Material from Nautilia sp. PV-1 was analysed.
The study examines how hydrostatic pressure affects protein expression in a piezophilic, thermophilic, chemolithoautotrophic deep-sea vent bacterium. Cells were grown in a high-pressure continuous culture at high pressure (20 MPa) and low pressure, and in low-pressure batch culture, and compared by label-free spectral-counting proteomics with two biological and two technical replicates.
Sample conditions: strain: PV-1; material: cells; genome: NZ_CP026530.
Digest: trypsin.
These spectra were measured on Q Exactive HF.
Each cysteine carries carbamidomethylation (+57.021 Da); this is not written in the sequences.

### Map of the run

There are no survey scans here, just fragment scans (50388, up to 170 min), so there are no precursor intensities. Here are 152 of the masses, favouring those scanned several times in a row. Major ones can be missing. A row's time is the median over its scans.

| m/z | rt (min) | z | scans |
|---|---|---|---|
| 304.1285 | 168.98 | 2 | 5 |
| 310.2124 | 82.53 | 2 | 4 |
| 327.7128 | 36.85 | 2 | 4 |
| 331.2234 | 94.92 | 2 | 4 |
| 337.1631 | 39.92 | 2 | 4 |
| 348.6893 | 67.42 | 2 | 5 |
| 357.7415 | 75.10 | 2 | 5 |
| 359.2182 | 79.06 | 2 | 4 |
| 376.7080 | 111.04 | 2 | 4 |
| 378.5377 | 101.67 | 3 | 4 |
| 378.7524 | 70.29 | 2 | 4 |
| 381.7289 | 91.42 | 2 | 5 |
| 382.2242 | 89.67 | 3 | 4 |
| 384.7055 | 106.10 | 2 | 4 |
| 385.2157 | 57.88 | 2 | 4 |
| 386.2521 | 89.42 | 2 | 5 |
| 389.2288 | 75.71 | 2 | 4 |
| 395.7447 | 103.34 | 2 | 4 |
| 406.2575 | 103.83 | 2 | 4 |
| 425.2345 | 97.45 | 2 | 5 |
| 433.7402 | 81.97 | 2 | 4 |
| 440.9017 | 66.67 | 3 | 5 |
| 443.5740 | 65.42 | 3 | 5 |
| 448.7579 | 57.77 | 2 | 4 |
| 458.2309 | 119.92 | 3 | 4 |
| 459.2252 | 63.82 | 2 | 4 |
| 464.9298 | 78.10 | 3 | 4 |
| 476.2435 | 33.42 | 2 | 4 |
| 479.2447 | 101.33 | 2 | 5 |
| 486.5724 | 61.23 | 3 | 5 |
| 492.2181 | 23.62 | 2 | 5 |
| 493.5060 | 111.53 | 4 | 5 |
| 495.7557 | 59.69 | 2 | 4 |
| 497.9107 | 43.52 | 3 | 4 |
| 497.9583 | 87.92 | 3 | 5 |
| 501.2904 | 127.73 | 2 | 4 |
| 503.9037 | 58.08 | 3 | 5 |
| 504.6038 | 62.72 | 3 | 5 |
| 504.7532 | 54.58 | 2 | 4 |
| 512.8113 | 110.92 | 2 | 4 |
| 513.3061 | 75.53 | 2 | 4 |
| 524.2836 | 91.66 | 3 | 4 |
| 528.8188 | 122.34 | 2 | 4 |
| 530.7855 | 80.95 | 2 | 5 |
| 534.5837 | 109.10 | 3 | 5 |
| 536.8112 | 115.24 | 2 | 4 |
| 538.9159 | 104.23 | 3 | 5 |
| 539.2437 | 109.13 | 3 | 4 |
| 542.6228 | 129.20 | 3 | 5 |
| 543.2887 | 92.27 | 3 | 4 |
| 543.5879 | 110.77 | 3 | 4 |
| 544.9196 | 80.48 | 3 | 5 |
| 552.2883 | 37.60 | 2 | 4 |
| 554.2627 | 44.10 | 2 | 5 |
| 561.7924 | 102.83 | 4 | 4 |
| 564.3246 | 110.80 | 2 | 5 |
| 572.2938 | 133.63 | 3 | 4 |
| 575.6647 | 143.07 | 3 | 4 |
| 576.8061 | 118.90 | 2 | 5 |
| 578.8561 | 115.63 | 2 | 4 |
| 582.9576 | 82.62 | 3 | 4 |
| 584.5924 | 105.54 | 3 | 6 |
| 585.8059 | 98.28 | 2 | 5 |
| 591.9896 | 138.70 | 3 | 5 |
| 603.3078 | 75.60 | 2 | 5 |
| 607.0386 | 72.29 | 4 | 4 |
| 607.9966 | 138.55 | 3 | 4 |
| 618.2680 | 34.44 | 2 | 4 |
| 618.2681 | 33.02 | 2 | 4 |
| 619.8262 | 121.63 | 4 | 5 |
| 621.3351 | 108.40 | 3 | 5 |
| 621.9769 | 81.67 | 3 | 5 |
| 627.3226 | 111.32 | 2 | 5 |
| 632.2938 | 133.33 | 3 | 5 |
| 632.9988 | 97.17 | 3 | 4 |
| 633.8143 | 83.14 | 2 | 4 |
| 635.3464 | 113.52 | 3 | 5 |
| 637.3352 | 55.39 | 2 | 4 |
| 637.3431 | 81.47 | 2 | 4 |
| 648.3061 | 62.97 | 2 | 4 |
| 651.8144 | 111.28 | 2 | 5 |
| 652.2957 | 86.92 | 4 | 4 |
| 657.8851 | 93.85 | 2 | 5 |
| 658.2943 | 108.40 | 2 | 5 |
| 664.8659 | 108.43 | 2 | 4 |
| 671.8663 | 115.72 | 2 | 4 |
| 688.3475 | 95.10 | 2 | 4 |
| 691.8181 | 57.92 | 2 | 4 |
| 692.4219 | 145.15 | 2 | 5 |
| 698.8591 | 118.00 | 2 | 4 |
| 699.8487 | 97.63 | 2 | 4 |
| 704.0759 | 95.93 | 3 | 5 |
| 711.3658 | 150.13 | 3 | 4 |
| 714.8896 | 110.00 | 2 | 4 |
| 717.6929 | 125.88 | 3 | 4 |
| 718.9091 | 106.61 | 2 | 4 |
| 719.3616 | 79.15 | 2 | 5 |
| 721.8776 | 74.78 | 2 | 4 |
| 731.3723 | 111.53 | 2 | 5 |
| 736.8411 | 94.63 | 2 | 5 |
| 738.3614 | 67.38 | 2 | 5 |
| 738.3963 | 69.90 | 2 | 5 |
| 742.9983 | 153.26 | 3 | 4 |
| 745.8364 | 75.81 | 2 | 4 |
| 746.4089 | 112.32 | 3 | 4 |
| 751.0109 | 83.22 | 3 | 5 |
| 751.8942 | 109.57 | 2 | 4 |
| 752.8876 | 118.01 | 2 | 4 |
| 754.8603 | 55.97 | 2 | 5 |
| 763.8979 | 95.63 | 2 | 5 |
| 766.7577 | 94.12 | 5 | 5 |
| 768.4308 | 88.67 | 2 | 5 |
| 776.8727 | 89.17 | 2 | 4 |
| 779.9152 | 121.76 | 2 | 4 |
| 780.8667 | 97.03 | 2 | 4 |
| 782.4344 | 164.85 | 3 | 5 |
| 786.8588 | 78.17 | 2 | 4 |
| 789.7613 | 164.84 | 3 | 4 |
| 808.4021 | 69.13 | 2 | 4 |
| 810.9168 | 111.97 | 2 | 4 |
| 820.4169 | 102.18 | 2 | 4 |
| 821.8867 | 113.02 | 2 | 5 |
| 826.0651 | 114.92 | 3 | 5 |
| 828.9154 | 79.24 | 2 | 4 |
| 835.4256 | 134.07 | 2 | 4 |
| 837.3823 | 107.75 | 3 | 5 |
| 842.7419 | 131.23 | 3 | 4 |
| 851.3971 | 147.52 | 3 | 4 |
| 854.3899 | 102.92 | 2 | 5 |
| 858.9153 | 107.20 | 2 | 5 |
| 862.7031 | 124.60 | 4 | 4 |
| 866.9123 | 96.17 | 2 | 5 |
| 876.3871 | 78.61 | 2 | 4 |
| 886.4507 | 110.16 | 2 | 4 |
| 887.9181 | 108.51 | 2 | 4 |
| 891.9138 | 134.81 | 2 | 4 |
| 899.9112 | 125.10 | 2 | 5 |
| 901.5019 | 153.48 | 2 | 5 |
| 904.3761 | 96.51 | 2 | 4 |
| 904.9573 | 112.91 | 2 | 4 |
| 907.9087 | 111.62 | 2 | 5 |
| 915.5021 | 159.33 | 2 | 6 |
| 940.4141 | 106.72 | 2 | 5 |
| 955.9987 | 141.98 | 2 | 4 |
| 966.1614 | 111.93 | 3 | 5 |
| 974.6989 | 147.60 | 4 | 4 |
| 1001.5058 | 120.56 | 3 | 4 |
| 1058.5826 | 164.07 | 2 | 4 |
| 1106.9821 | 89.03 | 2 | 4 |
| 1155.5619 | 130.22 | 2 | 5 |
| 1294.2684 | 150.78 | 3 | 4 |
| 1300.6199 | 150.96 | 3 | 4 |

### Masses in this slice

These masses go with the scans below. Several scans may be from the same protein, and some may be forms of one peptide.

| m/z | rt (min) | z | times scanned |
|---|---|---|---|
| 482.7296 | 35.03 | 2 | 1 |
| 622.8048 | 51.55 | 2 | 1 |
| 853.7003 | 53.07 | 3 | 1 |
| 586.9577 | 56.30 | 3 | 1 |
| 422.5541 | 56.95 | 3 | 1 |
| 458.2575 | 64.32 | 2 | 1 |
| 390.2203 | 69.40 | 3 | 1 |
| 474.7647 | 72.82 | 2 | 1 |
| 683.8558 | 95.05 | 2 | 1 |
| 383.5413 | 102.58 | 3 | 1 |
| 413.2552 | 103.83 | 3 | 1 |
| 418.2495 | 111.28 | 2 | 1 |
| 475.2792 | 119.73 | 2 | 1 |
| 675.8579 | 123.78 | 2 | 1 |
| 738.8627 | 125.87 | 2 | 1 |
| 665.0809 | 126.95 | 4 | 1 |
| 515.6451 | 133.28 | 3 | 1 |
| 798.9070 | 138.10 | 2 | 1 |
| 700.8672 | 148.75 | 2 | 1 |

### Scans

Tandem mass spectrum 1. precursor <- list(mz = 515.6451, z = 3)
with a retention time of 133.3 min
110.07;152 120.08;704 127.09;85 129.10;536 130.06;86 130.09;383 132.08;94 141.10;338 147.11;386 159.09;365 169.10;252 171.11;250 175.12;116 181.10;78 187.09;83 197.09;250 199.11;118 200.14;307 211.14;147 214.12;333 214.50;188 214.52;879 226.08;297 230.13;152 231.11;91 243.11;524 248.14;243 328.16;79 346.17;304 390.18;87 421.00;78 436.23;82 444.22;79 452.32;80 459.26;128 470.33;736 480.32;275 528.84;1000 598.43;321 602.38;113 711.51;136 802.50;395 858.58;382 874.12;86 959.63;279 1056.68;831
Best candidate: VNQFPTFLKPLIK
Probability: 99%
Lower-ranked matches: none
Assignments: F immonium (120.08) | y1-H2O (129.10) | y1-NH3 (130.09) | y1 (147.11) | internal-PT-CO (171.11) | internal-PT-H2O (181.10) | b2-NH3 (197.09) | internal-PT (199.11) | internal-PL (211.14) | b2 (214.12) | internal-NQ (243.11) | internal-FPT-H2O (328.16) | internal-FPT (346.17) | internal-NQF (390.18) | y4-H2O (452.32) | internal-PTFL (459.26) | y4 (470.33) | y8^2 (480.32) | y9^2 (528.84) | y5 (598.43) | y10^2 (602.38) | y6 (711.51) | y7 (858.58) | y8 (959.63) | y9 (1056.68)

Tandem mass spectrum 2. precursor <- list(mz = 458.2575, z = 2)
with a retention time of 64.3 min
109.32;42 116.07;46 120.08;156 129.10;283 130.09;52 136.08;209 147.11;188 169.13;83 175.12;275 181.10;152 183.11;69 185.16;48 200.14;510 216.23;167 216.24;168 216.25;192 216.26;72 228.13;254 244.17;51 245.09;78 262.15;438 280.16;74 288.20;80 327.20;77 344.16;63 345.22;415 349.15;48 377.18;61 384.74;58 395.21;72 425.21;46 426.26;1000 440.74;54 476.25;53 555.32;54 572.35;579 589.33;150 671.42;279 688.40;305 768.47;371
Best candidate: M(ox)PVNIGIR
Probability: 99%
Lower-ranked matches: none
Assignments: y1 (175.12) | b2-CH4SO (181.10) | b2 (245.09) | b3-CH4SO (280.16) | y2 (288.20) | internal-VNI (327.20) | b3 (344.16) | y3 (345.22) | y7^2 (384.74) | precursor-CH4SO^2 (426.26) | y5-NH3 (555.32) | y5 (572.35) | y6 (671.42) | y7 (768.47)

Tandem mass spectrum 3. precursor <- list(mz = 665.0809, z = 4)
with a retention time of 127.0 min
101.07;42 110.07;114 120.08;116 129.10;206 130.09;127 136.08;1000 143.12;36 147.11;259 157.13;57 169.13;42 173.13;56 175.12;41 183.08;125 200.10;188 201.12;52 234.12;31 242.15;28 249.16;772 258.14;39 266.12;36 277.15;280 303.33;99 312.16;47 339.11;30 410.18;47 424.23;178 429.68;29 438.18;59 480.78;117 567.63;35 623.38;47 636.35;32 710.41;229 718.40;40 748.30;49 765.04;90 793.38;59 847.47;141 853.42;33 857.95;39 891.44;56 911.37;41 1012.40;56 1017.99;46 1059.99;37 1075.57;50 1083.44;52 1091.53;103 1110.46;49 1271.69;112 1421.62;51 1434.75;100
Best candidate: YLAQFDGYHQYPVDIHSLYTVK
Probability: 99%
Lower-ranked matches: none
Assignments: Q immonium (101.07) | H immonium (110.07) | F immonium (120.08) | y1-H2O (129.10) | y1-NH3 (130.09) | Y immonium (136.08) | y1 (147.11) | internal-SL-CO (173.13) | internal-AQ (200.10) | internal-SL (201.12) | a2 (249.16) | internal-HQ (266.12) | b2 (277.15) | internal-PVD (312.16) | y7^2 (424.23) | y8^2 (480.78) | y5 (623.38) | y11^2 (636.35) | y6 (710.41) | y7 (847.47) | y17^2 (1017.99) | y9 (1075.57) | y18^2 (1091.53) | y11 (1271.69) | y12 (1434.75)

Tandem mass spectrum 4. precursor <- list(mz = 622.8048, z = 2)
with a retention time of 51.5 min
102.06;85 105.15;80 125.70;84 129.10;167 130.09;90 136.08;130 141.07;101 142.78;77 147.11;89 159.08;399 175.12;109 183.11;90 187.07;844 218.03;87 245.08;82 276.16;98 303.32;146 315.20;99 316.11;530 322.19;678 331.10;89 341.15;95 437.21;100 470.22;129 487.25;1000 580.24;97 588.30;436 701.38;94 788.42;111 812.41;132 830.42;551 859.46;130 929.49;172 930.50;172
Best candidate: GEEVELTPNEK
Probability: 99%
Lower-ranked matches: none
Assignments: E immonium (102.06) | y1-H2O (129.10) | y1-NH3 (130.09) | y1 (147.11) | a2 (159.08) | b2 (187.07) | y2 (276.16) | b3 (316.11) | internal-PNE (341.15) | y4-NH3 (470.22) | y4 (487.25) | y5 (588.30) | y6 (701.38) | y7-H2O (812.41) | y7 (830.42) | y8 (929.49) | y8 13C (930.50)

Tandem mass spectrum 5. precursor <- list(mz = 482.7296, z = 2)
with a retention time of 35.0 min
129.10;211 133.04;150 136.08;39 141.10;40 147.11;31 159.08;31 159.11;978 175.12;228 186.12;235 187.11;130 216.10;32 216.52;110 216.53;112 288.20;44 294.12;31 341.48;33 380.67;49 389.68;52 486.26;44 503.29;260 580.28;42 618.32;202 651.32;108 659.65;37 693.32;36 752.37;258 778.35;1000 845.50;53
Best candidate: SVCDNTLR
Probability: 99%
Lower-ranked matches: none
Assignments: C(cam) immonium (133.04) | a2 (159.11) | y1 (175.12) | b2 (187.11) | internal-NT (216.10) | y2 (288.20) | y6-H2O^2 (380.67) | y6^2 (389.68) | y4-NH3 (486.26) | y4 (503.29) | y5 (618.32) | y6 (778.35)

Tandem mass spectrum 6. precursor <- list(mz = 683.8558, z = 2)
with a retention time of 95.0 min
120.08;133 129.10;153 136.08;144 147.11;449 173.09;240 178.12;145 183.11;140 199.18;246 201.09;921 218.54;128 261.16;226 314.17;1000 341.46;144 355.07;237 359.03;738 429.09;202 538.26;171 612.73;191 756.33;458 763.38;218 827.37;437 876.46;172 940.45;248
Best candidate: AELILAM(ox)AYNNK
Probability: 99%
Lower-ranked matches: none
Assignments: y1-H2O (129.10) | Y immonium (136.08) | y1 (147.11) | a2 (173.09) | b2 (201.09) | y2 (261.16) | b3 (314.17) | y4 (538.26) | y6 (756.33) | y7-CH4SO (763.38) | y7 (827.37) | y8-CH4SO (876.46) | y8 (940.45)

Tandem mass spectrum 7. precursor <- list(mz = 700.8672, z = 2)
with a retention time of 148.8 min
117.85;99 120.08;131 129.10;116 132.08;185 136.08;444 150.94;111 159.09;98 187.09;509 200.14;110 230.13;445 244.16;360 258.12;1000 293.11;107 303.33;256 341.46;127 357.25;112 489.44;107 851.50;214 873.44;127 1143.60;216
Best candidate: AWYEFSFILPK
Probability: 85%
Lower-ranked matches: none
Assignments: F immonium (120.08) | y1-H2O (129.10) | Y immonium (136.08) | W immonium (159.09) | a2 (230.13) | y2 (244.16) | b2 (258.12) | internal-YE (293.11) | y3 (357.25) | y7 (851.50) | y9 (1143.60)

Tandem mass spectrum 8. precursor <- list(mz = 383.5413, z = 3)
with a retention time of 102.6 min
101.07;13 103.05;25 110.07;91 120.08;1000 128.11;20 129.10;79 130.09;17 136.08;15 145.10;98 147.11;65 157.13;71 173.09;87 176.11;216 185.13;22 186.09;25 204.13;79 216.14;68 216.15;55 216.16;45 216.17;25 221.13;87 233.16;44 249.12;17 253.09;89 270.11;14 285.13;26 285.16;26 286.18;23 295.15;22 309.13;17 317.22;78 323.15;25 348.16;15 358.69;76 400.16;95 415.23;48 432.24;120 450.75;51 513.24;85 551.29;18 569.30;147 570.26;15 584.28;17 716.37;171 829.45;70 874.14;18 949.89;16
Best candidate: FTALFHDLGK
Probability: 99%
Lower-ranked matches: none
Assignments: H immonium (110.07) | F immonium (120.08) | y1-H2O (129.10) | y1-NH3 (130.09) | internal-TA-CO (145.10) | y1 (147.11) | internal-AL-CO (157.13) | internal-TA (173.09) | internal-AL (185.13) | y2 (204.13) | a2 (221.13) | b2 (249.12) | internal-HD (253.09) | internal-FH (285.13) | y5^2 (285.16) | internal-TAL (286.18) | y3 (317.22) | y6^2 (358.69) | internal-FHD (400.16) | y7^2 (415.23) | y4 (432.24) | y8^2 (450.75) | internal-LFHD (513.24) | y5-H2O (551.29) | y5 (569.30) | y6 (716.37) | y7 (829.45)

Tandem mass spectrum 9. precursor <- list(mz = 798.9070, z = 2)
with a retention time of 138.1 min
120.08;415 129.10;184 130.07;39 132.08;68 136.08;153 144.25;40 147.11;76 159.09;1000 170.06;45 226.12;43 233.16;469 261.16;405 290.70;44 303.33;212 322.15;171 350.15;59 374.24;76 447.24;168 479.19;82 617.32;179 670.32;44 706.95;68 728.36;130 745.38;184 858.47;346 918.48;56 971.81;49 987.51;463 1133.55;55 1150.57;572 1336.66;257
Best candidate: FLWYEIQNELNK
Probability: 99%
Lower-ranked matches: none
Assignments: F immonium (120.08) | y1-H2O (129.10) | Y immonium (136.08) | y1 (147.11) | W immonium (159.09) | a2 (233.16) | b2 (261.16) | internal-WY-CO (322.15) | internal-WY (350.15) | y3 (374.24) | b3 (447.24) | internal-WYE (479.19) | y5 (617.32) | y6-NH3 (728.36) | y6 (745.38) | y7 (858.47) | y8 (987.51) | y9-NH3 (1133.55) | y9 (1150.57) | b10 (1336.66)

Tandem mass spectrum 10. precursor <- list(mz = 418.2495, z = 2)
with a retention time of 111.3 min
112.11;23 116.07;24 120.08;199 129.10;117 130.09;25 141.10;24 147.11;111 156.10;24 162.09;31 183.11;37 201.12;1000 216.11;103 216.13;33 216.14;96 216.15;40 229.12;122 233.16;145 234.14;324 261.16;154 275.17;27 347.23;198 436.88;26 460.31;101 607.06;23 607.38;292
Best candidate: DLFIISK
Probability: 95%
Lower-ranked matches: none
Assignments: F immonium (120.08) | y1-H2O (129.10) | y1-NH3 (130.09) | y1 (147.11) | a2 (201.12) | y2-H2O (216.14) | b2 (229.12) | internal-LF-CO (233.16) | y2 (234.14) | internal-LF (261.16) | y3 (347.23) | y4 (460.31) | y5 (607.38)

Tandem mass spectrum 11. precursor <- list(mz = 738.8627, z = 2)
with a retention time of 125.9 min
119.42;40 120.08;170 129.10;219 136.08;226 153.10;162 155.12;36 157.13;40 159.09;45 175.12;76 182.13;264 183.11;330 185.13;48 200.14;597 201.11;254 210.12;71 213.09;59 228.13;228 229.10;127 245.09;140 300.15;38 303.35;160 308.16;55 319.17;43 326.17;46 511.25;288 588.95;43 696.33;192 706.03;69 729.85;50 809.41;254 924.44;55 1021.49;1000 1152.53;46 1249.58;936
Best candidate: QVPMPDIFTESGR
Probability: 99%
Lower-ranked matches: none
Assignments: F immonium (120.08) | y1 (175.12) | a2 (200.14) | internal-PM-CO (201.11) | b2-H2O (210.12) | internal-PD (213.09) | b2 (228.13) | internal-PM (229.10) | b3-NH3 (308.16) | y3 (319.17) | internal-PDI (326.17) | y9^2 (511.25) | y6 (696.33) | precursor-H2O^2 (729.85) | y7 (809.41) | y8 (924.44) | y9 (1021.49) | y10 (1152.53) | y11 (1249.58)

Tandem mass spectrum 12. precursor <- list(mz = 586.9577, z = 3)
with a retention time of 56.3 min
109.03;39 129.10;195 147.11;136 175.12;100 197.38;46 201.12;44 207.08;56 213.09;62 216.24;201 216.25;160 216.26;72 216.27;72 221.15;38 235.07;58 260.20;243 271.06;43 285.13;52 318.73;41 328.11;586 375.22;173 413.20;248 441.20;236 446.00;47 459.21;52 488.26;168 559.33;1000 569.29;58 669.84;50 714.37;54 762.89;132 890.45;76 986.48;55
Best candidate: no reliable match

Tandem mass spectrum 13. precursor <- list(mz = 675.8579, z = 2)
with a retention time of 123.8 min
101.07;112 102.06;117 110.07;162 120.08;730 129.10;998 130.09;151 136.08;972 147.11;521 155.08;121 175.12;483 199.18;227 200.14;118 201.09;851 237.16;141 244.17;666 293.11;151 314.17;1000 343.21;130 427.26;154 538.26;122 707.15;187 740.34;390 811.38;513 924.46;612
Relative to scan 6, this peptide measures about 16.00 Da lighter. The peaks in common include scan 6's b2, b3, y1 and y4. Moved by the same mass: that scan's y6 to 740.34, y7 to 811.38, y8 to 924.46.
Best candidate: AELILAMAYNNK
Probability: 99%
Lower-ranked matches: none
Assignments: E immonium (102.06) | y1-H2O (129.10) | y1-NH3 (130.09) | Y immonium (136.08) | y1 (147.11) | b2 (201.09) | b3 (314.17) | b4 (427.26) | y4 (538.26) | y6 (740.34) | y7 (811.38) | y8 (924.46)

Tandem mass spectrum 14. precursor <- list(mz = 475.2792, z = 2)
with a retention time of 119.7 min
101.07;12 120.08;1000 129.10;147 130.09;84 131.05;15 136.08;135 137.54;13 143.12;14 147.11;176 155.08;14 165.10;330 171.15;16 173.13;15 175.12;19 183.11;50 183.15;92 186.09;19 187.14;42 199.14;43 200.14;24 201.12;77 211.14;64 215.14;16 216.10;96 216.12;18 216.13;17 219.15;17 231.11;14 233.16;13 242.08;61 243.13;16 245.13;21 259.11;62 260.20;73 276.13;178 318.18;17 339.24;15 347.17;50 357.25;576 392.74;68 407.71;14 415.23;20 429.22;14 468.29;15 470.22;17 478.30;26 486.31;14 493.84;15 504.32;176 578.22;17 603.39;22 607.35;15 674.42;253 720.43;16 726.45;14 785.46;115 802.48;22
Best candidate: FQAVFPLK
Probability: 99%
Lower-ranked matches: none
Assignments: Q immonium (101.07) | F immonium (120.08) | y1-H2O (129.10) | y1-NH3 (130.09) | y1 (147.11) | internal-PL-CO (183.15) | internal-PL (211.14) | internal-FP (245.13) | b2-NH3 (259.11) | y2 (260.20) | b2 (276.13) | internal-AVF (318.18) | y3-H2O (339.24) | b3 (347.17) | y3 (357.25) | internal-AVFP (415.23) | b4-NH3 (429.22) | y4-H2O (486.31) | y4 (504.32) | y5 (603.39) | y6 (674.42) | y7-NH3 (785.46) | y7 (802.48)

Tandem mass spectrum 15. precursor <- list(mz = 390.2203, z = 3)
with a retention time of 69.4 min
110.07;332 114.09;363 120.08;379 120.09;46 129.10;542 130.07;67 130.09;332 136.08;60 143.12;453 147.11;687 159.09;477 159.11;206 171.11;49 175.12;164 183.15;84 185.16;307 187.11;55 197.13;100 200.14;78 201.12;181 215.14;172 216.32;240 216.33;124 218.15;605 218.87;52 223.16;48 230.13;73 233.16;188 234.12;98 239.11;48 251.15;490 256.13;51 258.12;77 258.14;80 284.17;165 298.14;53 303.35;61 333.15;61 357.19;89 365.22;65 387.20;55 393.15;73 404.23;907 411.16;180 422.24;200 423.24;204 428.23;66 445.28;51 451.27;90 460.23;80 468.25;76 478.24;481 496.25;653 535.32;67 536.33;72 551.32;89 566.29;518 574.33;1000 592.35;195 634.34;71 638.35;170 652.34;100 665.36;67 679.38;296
Best candidate: LHTSGVGIWAK
Probability: 98%
Lower-ranked matches: none
Assignments: H immonium (110.07) | y1-H2O (129.10) | y1-NH3 (130.09) | internal-GI-CO (143.12) | y1 (147.11) | W immonium (159.09) | internal-GI (171.11) | y2-H2O (200.14) | y2-NH3 (201.12) | y2 (218.15) | a2 (223.16) | internal-WA-CO (230.13) | internal-HT (239.11) | b2 (251.15) | internal-WA (258.12) | internal-GIW (357.19) | y3-NH3 (387.20) | y3 (404.23) | internal-GIWA (428.23) | a5 (468.25) | b5-H2O (478.24) | b5 (496.25) | y5 (574.33) | b7-H2O (634.34) | b7 (652.34)

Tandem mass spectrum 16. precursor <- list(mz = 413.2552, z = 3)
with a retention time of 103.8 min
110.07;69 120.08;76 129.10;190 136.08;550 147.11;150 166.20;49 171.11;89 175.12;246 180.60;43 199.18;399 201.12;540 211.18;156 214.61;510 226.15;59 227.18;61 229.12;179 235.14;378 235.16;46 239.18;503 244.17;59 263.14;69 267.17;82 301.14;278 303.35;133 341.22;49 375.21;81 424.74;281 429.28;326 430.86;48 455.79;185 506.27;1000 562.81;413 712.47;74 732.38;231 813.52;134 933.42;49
Best candidate: DIVPTGLLPGKK
Probability: 95%
Lower-ranked matches: none
Assignments: y1-H2O (129.10) | y1 (147.11) | a2 (201.12) | b2 (229.12) | y4 (429.28) | y9^2 (455.79) | y7 (712.47) | y8 (813.52)

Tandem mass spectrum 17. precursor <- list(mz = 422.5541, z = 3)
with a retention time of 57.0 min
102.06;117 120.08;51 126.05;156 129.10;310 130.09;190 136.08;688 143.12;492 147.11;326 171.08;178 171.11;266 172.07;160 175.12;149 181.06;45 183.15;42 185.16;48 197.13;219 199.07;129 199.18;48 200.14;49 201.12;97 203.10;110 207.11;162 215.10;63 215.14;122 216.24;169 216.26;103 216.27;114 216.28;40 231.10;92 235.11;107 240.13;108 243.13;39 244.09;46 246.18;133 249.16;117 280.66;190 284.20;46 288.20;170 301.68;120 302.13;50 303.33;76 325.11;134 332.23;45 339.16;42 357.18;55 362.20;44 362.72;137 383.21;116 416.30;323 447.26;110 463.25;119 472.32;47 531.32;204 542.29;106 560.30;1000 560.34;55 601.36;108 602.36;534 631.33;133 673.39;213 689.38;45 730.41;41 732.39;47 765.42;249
Best candidate: ESGNIYADLRK
Probability: 90%
Lower-ranked matches: none
Assignments: a1 (102.06) | y1-H2O (129.10) | y1-NH3 (130.09) | Y immonium (136.08) | y1 (147.11) | internal-GN (172.07) | b2-H2O (199.07) | y3-NH3^2 (200.14) | internal-YA-CO (207.11) | internal-YA (235.11) | y5^2 (301.68) | y6^2 (383.21) | y3 (416.30) | y4 (531.32) | y5 (602.36) | y6 (765.42)

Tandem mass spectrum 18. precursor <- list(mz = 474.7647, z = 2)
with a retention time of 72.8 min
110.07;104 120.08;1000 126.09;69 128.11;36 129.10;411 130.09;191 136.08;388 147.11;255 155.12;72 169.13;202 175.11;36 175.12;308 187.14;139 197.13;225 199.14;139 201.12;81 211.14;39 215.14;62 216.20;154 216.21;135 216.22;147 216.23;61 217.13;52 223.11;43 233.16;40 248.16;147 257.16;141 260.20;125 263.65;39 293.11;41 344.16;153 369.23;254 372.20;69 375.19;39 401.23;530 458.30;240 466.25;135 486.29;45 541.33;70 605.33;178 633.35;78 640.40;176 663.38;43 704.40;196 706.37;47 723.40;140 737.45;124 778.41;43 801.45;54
Best candidate: FPVM(ox)PLTK
Probability: 95%
Lower-ranked matches: none
Assignments: F immonium (120.08) | y1-H2O (129.10) | y1-NH3 (130.09) | y1 (147.11) | a2 (217.13) | y2 (248.16) | internal-PVM(ox) (344.16) | y7-CH4SO^2 (369.23) | y7^2 (401.23) | y4 (458.30) | precursor-NH3^2 (466.25) | y5-CH4SO (541.33) | y5 (605.33) | y6-CH4SO (640.40) | y6 (704.40) | y7-CH4SO (737.45) | y7 (801.45)

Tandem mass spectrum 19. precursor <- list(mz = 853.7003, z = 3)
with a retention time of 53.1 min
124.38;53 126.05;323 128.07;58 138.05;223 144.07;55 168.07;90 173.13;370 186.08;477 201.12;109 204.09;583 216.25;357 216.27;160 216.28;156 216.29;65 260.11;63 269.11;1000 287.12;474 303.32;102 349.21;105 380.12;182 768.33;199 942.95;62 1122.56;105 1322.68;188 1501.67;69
Best candidate: none found

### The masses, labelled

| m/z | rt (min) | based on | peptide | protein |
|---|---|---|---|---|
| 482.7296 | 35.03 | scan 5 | SVCDNTLR | Two component transcriptional regulator, winged helix family (B9L8L5) |
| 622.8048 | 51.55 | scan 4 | GEEVELTPNEK | Two component transcriptional regulator, winged helix family (B9L8L5) |
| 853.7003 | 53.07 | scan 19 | unknown | - |
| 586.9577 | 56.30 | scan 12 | unknown | - |
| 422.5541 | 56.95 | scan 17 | ESGNIYADLRK | speA |
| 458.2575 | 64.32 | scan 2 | M(ox)PVNIGIR | speA |
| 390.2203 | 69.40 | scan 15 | LHTSGVGIWAK | speA |
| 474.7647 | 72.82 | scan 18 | FPVM(ox)PLTK | speA |
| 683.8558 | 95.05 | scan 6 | AELILAM(ox)AYNNK | speA |
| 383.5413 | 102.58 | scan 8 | FTALFHDLGK | glnD |
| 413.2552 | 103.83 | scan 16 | DIVPTGLLPGKK | truD |
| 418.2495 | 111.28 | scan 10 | DLFIISK | glnD |
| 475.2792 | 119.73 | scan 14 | FQAVFPLK | speA |
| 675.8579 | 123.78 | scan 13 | AELILAMAYNNK | speA |
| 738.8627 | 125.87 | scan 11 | QVPMPDIFTESGR | speA |
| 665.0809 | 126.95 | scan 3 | YLAQFDGYHQYPVDIHSLYTVK | glnD |
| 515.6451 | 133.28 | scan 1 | VNQFPTFLKPLIK | speA |
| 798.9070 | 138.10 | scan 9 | FLWYEIQNELNK | glnD |
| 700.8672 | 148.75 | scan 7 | AWYEFSFILPK | truD |

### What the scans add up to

- Scans 1, 2, 6, 11, 13, 14, 15, 17 and 18: 8 peptides of Arginine decarboxylase (speA, B9L829, Nautilia profundicola). These scans cover residues 78-98, 113-124, 175-182, 185-195, 249-259, 310-322 and 460-467 of its 608 residues.
- Scans 3, 8, 9 and 10: 4 peptides of Bifunctional uridylyltransferase/uridylyl-removing enzyme (glnD, B9L5N2, Nautilia profundicola). These scans cover residues 161-172, 427-448, 469-478 and 792-798 of its 815 residues.
- Scans 4 and 5: 2 peptides of Two component transcriptional regulator, winged helix family (NAMH_0557, B9L8L5, Nautilia profundicola). These scans cover residues 142-152 and 180-187 of its 216 residues.
- Scans 7 and 16: 2 peptides of tRNA pseudouridine synthase D (truD, B9LA56, Nautilia profundicola). These scans cover residues 267-278 and 322-332 of its 358 residues.